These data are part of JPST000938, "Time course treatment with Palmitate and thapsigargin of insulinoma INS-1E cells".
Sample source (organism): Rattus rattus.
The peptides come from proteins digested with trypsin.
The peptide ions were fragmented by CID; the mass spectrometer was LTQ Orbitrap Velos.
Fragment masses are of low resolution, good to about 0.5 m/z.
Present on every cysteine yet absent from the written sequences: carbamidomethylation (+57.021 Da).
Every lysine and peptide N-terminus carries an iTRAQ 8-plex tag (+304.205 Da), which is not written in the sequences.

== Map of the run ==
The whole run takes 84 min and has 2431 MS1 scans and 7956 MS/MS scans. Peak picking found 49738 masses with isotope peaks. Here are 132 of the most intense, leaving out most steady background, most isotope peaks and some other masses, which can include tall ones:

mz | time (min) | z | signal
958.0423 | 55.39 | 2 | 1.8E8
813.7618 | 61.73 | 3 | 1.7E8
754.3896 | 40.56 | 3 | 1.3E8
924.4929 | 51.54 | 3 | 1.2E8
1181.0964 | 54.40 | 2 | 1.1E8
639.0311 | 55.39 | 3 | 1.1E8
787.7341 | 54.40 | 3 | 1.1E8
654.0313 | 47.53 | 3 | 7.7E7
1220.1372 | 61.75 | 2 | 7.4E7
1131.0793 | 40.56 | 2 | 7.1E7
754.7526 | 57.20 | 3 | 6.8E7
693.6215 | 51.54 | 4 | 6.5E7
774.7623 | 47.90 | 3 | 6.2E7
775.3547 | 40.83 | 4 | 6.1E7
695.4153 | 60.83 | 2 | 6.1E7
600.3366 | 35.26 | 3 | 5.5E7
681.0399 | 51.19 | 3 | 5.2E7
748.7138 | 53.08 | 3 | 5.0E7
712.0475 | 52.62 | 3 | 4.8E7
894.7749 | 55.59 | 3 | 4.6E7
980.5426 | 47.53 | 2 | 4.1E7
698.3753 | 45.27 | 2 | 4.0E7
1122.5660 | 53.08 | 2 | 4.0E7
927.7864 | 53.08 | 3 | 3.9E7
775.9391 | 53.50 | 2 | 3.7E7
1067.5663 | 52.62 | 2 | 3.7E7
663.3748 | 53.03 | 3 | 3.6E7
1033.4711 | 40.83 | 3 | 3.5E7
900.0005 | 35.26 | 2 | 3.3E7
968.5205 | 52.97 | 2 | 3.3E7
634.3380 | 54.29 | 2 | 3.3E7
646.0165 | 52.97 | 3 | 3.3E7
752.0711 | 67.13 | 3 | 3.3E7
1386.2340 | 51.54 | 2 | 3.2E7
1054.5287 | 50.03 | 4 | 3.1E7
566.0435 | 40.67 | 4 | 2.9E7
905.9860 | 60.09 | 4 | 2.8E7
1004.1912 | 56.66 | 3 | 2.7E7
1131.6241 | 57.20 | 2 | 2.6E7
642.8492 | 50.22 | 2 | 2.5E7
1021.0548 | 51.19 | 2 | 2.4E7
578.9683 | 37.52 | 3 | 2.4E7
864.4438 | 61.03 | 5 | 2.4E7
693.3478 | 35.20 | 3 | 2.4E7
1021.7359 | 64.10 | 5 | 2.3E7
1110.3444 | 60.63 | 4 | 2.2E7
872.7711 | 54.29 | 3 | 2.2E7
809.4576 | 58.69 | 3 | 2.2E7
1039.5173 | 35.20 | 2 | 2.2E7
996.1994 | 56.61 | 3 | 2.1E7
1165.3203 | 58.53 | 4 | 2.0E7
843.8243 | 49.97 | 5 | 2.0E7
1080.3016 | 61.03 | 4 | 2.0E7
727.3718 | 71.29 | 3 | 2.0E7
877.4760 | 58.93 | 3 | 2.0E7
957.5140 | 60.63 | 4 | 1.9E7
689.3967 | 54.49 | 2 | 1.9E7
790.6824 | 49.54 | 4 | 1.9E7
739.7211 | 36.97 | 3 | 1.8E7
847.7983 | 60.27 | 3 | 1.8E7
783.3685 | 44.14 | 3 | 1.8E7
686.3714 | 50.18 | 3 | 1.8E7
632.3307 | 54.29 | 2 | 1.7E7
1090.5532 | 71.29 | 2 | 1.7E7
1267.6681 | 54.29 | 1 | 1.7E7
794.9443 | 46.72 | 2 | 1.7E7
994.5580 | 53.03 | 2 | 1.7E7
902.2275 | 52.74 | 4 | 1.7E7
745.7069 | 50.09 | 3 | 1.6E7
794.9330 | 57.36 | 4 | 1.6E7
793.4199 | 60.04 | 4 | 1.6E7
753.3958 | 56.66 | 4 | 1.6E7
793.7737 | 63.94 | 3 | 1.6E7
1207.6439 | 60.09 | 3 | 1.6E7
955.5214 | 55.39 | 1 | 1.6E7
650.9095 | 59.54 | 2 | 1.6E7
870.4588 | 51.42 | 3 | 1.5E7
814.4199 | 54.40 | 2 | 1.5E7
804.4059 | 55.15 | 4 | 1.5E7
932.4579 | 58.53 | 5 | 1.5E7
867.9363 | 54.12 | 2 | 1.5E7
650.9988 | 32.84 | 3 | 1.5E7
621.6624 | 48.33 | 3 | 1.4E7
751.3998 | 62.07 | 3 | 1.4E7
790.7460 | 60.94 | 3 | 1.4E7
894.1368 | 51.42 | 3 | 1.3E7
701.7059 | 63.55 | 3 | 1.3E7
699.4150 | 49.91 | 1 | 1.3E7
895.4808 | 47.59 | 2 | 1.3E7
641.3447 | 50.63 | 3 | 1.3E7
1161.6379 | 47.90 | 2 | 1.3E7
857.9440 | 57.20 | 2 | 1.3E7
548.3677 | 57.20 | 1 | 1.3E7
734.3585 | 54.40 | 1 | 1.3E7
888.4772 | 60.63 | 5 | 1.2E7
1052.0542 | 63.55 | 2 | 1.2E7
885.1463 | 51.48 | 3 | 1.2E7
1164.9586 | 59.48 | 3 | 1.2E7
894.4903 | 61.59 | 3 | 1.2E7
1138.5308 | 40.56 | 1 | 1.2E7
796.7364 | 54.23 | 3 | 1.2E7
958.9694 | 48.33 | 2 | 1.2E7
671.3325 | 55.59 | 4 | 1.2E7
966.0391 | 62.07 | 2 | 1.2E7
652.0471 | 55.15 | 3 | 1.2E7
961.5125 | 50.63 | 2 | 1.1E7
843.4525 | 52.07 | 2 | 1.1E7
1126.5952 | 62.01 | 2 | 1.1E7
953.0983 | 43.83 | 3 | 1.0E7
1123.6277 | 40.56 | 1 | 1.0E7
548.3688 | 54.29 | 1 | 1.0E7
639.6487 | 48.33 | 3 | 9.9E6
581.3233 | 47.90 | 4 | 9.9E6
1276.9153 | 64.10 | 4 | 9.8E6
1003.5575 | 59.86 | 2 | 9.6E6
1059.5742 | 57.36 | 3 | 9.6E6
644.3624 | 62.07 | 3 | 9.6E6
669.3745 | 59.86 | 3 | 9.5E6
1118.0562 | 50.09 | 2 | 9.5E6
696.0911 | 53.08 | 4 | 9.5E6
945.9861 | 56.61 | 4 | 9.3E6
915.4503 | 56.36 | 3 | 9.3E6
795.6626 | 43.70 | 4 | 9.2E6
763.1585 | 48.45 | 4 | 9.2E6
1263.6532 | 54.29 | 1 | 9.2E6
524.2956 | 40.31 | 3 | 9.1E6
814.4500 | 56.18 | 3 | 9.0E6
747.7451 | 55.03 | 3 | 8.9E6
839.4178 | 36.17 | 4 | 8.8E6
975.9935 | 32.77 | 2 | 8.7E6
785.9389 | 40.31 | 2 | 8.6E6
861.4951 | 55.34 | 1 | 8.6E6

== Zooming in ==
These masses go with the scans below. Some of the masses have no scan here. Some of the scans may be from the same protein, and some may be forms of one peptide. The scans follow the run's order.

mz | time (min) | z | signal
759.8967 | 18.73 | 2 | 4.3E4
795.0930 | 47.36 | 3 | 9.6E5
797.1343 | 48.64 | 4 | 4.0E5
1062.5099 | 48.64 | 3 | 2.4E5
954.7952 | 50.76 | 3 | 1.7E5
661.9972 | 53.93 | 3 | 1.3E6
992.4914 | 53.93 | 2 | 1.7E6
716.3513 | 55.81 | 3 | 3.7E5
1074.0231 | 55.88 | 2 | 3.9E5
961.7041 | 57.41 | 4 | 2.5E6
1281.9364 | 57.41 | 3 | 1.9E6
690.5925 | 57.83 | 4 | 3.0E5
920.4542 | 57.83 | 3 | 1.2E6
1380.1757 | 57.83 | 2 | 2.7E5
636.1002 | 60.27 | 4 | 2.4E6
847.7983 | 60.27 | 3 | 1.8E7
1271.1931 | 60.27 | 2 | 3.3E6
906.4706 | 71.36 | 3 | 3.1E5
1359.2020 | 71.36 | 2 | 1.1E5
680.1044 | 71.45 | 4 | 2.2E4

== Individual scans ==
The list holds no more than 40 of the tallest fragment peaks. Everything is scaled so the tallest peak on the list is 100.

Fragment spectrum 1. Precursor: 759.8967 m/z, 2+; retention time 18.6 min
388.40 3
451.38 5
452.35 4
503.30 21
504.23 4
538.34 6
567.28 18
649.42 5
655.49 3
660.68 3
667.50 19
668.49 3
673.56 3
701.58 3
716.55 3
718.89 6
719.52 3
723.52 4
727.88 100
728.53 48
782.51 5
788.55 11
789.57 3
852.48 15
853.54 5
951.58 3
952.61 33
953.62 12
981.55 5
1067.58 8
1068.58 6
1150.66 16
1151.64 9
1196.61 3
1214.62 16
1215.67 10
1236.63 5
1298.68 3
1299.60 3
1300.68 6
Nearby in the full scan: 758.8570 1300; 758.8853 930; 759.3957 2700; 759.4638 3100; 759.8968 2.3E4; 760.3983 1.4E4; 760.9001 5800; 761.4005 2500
Peak identities: 451.38: y1 | 538.34: y2 | 667.50: y3 | 782.51: y4 | 952.61: y6 | 1067.58: y7 | 452.35: b1 | 567.28: b2 | 852.48: b5 | 981.55: b6 | 1068.58: b7 | 649.42: y3-H2O | 719.52: b4-H2O | 668.49: y3 isotope | 853.54: b5 isotope | 953.62: y6 isotope
ID: M[Oxidation]N[Deamidated]GLDESK, probability 0.99
Source protein: Unconventional myosin-Ib (Myo1b, Q05096, Rattus norvegicus)

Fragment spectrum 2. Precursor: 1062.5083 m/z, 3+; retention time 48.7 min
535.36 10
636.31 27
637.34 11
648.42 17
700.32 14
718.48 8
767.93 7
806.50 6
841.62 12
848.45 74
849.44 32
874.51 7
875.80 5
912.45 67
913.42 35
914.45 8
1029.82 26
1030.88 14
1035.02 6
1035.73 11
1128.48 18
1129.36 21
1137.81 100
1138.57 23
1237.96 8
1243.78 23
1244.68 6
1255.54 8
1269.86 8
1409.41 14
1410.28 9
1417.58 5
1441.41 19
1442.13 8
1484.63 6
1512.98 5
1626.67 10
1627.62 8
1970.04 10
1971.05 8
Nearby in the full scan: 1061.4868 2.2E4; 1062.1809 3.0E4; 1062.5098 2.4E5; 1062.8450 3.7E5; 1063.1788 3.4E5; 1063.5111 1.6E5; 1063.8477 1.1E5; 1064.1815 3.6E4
Peak identities: 700.32: y5 | 912.45: y7 | 1128.48: y9 | 1417.58: y12 | 875.80: y15++ | 1269.86: y19++ | 535.36: b2 | 648.42: b3 | 874.51: b5 | 718.48: b7++ | 767.93: b8++ | 841.62: b9++ | 1029.82: b13++ | 1137.81: b15++ | 1243.78: b17++ | 913.42: y7 isotope
ID: TELPEKEVFSSSDTDPDM[Oxidation]AFCR, probability 0.99
Source protein: Multifunctional procollagen lysine hydroxylase and glycosyltransferase LH3 (Plod3, Q5U367, Rattus norvegicus)

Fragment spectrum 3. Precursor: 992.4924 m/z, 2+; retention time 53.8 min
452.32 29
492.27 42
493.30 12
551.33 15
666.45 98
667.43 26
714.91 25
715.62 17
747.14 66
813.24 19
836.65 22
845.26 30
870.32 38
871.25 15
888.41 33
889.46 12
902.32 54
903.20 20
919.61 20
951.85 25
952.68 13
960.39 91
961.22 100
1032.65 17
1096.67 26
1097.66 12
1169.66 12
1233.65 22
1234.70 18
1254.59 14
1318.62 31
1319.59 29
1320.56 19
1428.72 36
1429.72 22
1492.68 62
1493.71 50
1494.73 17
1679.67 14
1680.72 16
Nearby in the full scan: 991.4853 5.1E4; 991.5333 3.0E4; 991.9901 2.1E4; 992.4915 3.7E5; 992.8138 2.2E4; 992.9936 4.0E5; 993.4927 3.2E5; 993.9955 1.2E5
Peak identities: 492.27: y4 | 888.41: y8 | 1318.62: y12 | 452.32: b1 | 551.33: b2 | 666.45: b3 | 836.65: b5 | 1096.67: b7 | 1233.65: b8 | 1492.68: b11 | 747.14: b11++ | 902.32: b14++ | 493.30: y4 isotope | 667.43: b3 isotope | 889.46: y8 isotope | 1097.66: b7 isotope | 1234.70: b8 isotope | 1319.59: y12 isotope | 1493.71: b11 isotope
ID: FVDGLM[Oxidation]IHSGDPVNY, probability 0.99
Source protein: Small ribosomal subunit protein uS3 (Rps3, P62909, Rattus norvegicus)

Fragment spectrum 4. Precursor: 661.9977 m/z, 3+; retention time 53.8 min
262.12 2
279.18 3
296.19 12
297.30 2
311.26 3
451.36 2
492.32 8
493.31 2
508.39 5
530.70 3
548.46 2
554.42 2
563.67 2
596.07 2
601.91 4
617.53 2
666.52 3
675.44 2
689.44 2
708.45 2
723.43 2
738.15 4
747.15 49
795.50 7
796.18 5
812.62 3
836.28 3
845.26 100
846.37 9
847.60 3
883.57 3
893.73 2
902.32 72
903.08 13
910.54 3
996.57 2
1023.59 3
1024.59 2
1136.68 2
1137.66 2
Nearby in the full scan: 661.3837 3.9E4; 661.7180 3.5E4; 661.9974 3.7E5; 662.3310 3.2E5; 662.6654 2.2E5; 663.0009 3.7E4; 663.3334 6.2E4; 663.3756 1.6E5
Same neutral mass as scan 3, at another charge and at about the same time. Recurring here: that scan's b3, b11++ and b14++.
Peak identities: 296.19: y2 | 666.52: b3 | 723.43: b4 | 617.53: b8++ | 747.15: b11++ | 795.50: b12++ | 845.26: b13++ | 902.32: b14++ | 279.18: y2-NH3 | 738.15: b11-H2O++
ID: FVDGLM[Oxidation]IHSGDPVNY, probability 0.95
Source protein: Small ribosomal subunit protein uS3 (Rps3, P62909, Rattus norvegicus)

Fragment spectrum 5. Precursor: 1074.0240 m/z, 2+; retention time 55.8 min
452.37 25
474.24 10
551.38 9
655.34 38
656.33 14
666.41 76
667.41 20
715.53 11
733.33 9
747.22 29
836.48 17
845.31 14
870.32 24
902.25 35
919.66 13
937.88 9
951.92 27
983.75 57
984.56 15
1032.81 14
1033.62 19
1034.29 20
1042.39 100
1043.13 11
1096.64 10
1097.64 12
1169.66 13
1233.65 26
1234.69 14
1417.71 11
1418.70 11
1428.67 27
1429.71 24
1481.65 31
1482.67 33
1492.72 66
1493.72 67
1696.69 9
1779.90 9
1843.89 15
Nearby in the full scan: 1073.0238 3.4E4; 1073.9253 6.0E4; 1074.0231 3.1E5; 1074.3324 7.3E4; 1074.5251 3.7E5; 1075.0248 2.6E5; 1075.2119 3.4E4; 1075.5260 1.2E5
Relative to scan 3, this peptide measures about 163.06 Da heavier. The peaks in common include that scan's b1, b2, b3, b5, b7, b8, b11 and b14++. Shifted by that mass: that scan's y4 to 655.34 (y5 here), y12 to 1481.65 (y13 here).
Peak identities: 655.34: y5 | 1481.65: y13 | 452.37: b1 | 551.38: b2 | 666.41: b3 | 836.48: b5 | 1096.64: b7 | 1233.65: b8 | 1492.72: b11 | 902.25: b14++ | 983.75: b15++ or b6 | 667.41: b3 isotope | 1234.69: b8 isotope | 1482.67: y13 isotope | 1493.72: b11 isotope
ID: FVDGLM[Oxidation]IHSGDPVNYY, probability 0.99
Source protein: Small ribosomal subunit protein uS3 (Rps3, P62909, Rattus norvegicus)

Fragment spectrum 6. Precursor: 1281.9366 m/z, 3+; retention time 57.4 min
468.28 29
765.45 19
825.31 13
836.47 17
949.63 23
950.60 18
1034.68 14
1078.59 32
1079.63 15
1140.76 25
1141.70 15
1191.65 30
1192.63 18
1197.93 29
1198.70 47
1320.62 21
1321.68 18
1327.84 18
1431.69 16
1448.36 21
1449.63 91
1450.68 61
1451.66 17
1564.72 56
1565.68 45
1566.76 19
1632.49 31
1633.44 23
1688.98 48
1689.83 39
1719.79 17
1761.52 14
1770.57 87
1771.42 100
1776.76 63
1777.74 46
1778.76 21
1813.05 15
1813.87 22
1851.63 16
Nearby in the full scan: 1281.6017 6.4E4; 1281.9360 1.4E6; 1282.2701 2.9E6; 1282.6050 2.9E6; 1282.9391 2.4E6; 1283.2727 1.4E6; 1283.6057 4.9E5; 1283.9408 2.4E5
Peak identities: 765.45: y6 | 836.47: y7 | 949.63: y8 | 1078.59: y9 | 1191.65: y10 | 1320.62: y11 | 1449.63: y12 | 1564.72: y13 | 1776.76: y15 | 1632.49: y28++ | 1688.98: y29++ | 468.28: b1 | 1719.79: b12 | 1034.68: b15++ | 1140.76: b17++ | 1197.93: b18++ | 1448.36: b22++ | 1431.69: y12-H2O | 825.31: b11++ or a5 | 950.60: y8 isotope | 1079.63: y9 isotope | 1192.63: y10 isotope | 1321.68: y11 isotope | 1450.68: y12 isotope | 1565.68: y13 isotope | 1777.74: y15 isotope
ID: YLSNAYAREEFASTCPDDEEIELAYEQVAR, probability 0.90
Source protein: Chloride intracellular channel protein 1 (Clic1, Q6MG61, Rattus norvegicus)

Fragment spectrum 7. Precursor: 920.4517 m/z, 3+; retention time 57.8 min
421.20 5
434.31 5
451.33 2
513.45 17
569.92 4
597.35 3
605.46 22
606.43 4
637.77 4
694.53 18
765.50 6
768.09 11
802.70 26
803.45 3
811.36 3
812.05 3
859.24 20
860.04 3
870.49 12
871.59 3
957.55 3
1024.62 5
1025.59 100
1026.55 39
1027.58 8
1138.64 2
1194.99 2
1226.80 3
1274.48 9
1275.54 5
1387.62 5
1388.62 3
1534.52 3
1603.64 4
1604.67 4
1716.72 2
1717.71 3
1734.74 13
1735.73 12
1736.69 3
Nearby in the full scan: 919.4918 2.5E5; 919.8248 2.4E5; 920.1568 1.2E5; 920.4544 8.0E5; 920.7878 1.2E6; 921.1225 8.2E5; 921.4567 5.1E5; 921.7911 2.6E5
Peak identities: 451.33: y1 | 605.46: y3 | 765.50: y4 | 1025.59: y6 | 513.45: y6++ | 1138.64: y7 | 569.92: y7++ | 434.31: b1 | 597.35: b2 | 870.49: b4 | 957.55: b5 | 1274.48: b8 | 637.77: b8++ | 1387.62: b9 | 694.53: b9++ | 768.09: b10++ | 811.36: b11++ | 1734.74: b12 | 802.70: b11-H2O++ | 859.24: b12-H2O++ | 606.43: y3 isotope | 871.59: b4 isotope | 1026.55: y6 isotope | 1275.54: b8 isotope | 1388.62: b9 isotope | 1735.73: b12 isotope
ID: EYCISSDDLFSLPYCPGK, probability 0.99
Source protein: Thioredoxin reductase 1, cytoplasmic (Txnrd1, O89049, Rattus norvegicus)

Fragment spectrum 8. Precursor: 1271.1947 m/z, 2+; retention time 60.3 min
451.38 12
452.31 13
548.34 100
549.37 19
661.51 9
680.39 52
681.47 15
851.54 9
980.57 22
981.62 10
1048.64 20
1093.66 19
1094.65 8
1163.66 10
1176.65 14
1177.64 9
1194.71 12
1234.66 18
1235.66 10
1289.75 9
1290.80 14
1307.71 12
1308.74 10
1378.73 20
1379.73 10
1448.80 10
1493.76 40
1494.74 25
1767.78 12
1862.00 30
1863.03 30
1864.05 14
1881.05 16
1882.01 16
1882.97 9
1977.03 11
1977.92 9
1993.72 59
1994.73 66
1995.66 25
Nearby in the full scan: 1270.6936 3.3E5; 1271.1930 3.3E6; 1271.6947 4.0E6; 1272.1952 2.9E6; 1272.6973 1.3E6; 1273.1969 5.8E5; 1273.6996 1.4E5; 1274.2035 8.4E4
Peak identities: 451.38: y1 | 548.34: y2 | 661.51: y3 | 1048.64: y6 | 1163.66: y7 | 1234.66: y8 | 1448.80: y10 | 1862.00: y14 | 1977.03: y15 | 452.31: b1 | 680.39: b3 | 851.54: b5 | 980.57: b6 | 1093.66: b7 | 1194.71: b8 | 1307.71: b9 | 1378.73: b10 | 1493.76: b11 | 1767.78: b13 | 1881.05: b14 | 1176.65: b8-H2O | 1289.75: b9-H2O | 549.37: y2 isotope | 681.47: b3 isotope | 981.62: b6 isotope | 1094.65: b7 isotope | 1235.66: y8 isotope | 1308.74: b9 isotope | 1379.73: b10 isotope | 1494.74: b11 isotope | 1863.03: y14 isotope | 1882.01: b14 isotope | 1977.92: y15 isotope
ID: FLDGNELTLADCNLLPK, probability 0.99
Source protein: Chloride intracellular channel protein 1 (Clic1, Q6MG61, Rattus norvegicus)

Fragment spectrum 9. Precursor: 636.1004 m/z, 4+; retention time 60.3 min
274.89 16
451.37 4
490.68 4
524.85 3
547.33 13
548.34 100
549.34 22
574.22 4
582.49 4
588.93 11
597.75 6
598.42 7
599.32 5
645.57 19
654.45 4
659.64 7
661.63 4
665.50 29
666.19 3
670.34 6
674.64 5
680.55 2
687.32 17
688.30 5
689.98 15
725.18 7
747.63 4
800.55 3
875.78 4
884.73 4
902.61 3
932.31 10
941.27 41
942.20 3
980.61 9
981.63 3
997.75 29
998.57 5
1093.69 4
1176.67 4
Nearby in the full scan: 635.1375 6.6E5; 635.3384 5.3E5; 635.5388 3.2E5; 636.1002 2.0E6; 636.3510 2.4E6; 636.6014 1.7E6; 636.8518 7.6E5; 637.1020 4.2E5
The same neutral mass as scan 8, at another charge and at about the same time. The peaks in common include scan 8's b3, b6, b7, y1, y2 and y3.
Peak identities: 451.37: y1 | 548.34: y2 | 274.89: y2++ | 661.63: y3 | 524.85: y6++ | 582.49: y7++ | 674.64: y9++ | 725.18: y10++ | 680.55: b3 | 980.61: b6 | 1093.69: b7 | 654.45: b9++ | 689.98: b10++ | 747.63: b11++ | 884.73: b13++ | 941.27: b14++ | 997.75: b15++ | 665.50: y9-H2O++ | 1176.67: b8-H2O | 588.93: b8-H2O++ | 645.57: b9-H2O++ | 547.33: b2-H2O or b7++ | 549.34: y2 isotope | 981.63: b6 isotope
ID: FLDGNELTLADCNLLPK, probability 0.99
Source protein: Chloride intracellular channel protein 1 (Clic1, Q6MG61, Rattus norvegicus)

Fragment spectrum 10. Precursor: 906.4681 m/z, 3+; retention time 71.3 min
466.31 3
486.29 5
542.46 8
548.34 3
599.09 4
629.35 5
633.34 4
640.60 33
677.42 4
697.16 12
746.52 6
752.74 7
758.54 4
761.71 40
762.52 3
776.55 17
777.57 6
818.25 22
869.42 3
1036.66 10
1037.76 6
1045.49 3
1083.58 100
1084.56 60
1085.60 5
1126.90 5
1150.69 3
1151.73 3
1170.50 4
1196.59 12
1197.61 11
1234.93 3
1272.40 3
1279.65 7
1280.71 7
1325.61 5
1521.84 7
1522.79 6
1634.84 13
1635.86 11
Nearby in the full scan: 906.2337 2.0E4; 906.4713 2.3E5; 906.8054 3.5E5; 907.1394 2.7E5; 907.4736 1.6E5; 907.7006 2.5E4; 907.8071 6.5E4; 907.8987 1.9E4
Peak identities: 466.31: y4 | 629.35: y5 | 1083.58: y9 | 542.46: y9++ | 1196.59: y10 | 599.09: y10++ | 1325.61: y11 | 548.34: b3 | 677.42: b4 | 776.55: b5 | 1036.66: b7 | 1150.69: b8 | 1279.65: b9 | 640.60: b9++ | 697.16: b10++ | 1521.84: b11 | 761.71: b11++ | 1634.84: b12 | 818.25: b12++ | 1272.40: b20++ | 869.42: y7-H2O | 777.57: b5 isotope | 1037.76: b7 isotope | 1084.56: y9 isotope | 1151.73: b8 isotope | 1197.61: y10 isotope | 1280.71: b9 isotope | 1522.79: b11 isotope | 1635.86: b12 isotope
ID: SGVEVLFNELEIPVEEYSFGR, probability 0.99
Source protein: Unconventional myosin-Ib (Myo1b, Q05096, Rattus norvegicus)

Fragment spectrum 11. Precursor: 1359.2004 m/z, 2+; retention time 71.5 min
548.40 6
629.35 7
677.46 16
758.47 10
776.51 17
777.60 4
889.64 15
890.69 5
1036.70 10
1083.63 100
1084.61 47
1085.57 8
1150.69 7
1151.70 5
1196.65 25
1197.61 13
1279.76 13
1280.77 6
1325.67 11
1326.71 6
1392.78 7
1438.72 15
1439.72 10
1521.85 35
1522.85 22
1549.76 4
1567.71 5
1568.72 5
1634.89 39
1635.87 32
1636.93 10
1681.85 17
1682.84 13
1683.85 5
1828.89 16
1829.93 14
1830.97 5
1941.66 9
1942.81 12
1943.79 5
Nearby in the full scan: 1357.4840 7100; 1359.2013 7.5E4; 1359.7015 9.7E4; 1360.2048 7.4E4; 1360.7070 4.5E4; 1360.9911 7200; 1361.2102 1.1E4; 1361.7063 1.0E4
Same neutral mass as scan 10, at another charge and at about the same time. Recurring here: scan 10's b8, b9, b11, b12, y5, y9, y10 and y11.
Peak identities: 629.35: y5 | 1083.63: y9 | 1196.65: y10 | 1325.67: y11 | 1438.72: y12 | 1567.71: y13 | 1681.85: y14 | 1828.89: y15 | 548.40: b3 | 677.46: b4 | 776.51: b5 | 889.64: b6 | 1036.70: b7 | 1150.69: b8 | 1279.76: b9 | 1392.78: b10 | 1521.85: b11 | 1634.89: b12 | 1549.76: y13-H2O | 758.47: b5-H2O or y6 | 777.60: b5 isotope | 890.69: b6 isotope | 1084.61: y9 isotope | 1151.70: b8 isotope | 1197.61: y10 isotope | 1280.77: b9 isotope | 1326.71: y11 isotope | 1439.72: y12 isotope | 1522.85: b11 isotope | 1568.72: y13 isotope | 1635.87: b12 isotope | 1682.84: y14 isotope | 1829.93: y15 isotope
ID: SGVEVLFNELEIPVEEYSFGR, probability 0.99
Source protein: Unconventional myosin-Ib (Myo1b, Q05096, Rattus norvegicus)

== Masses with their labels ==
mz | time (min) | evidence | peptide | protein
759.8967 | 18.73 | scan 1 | M[Oxidation]N[Deamidated]GLDESK | Myo1b
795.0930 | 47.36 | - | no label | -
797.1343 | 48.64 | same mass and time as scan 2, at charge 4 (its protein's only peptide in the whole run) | TELPEKEVFSSSDTDPDM[Oxidation]AFCR | Plod3 (rests on one peptide)
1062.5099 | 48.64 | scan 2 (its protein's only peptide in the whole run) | TELPEKEVFSSSDTDPDM[Oxidation]AFCR | Plod3 (rests on one peptide)
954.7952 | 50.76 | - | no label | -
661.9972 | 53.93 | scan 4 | FVDGLM[Oxidation]IHSGDPVNY | Rps3
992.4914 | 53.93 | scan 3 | FVDGLM[Oxidation]IHSGDPVNY | Rps3
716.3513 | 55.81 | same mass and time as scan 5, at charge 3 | FVDGLM[Oxidation]IHSGDPVNYY | Rps3
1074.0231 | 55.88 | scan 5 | FVDGLM[Oxidation]IHSGDPVNYY | Rps3
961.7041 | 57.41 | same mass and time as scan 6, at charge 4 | YLSNAYAREEFASTCPDDEEIELAYEQVAR | Clic1
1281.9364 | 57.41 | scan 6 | YLSNAYAREEFASTCPDDEEIELAYEQVAR | Clic1
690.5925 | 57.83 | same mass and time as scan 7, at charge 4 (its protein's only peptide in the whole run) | EYCISSDDLFSLPYCPGK | Txnrd1 (rests on one peptide)
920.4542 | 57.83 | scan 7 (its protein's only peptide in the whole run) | EYCISSDDLFSLPYCPGK | Txnrd1 (rests on one peptide)
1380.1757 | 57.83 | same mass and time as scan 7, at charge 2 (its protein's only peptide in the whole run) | EYCISSDDLFSLPYCPGK | Txnrd1 (rests on one peptide)
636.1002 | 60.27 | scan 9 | FLDGNELTLADCNLLPK | Clic1
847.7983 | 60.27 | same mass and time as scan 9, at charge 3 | FLDGNELTLADCNLLPK | Clic1
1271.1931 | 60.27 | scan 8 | FLDGNELTLADCNLLPK | Clic1
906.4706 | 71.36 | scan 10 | SGVEVLFNELEIPVEEYSFGR | Myo1b
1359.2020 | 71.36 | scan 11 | SGVEVLFNELEIPVEEYSFGR | Myo1b
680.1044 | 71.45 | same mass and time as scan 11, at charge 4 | SGVEVLFNELEIPVEEYSFGR | Myo1b

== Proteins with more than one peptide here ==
- Scans 1, 10 and 11: 2 peptides of Unconventional myosin-Ib (Myo1b, Q05096, Rattus norvegicus). These scans cover residues 292-299 and 662-682 of its 1136 residues.
- Scans 3, 4 and 5: 2 peptides of Small ribosomal subunit protein uS3 (Rps3, P62909, Rattus norvegicus). These scans cover residues 152-167 of its 243 residues.
- Scans 6, 8 and 9: 2 peptides of Chloride intracellular channel protein 1 (Clic1, Q6MG61, Rattus norvegicus). These scans cover residues 167-183 and 209-238 of its 241 residues.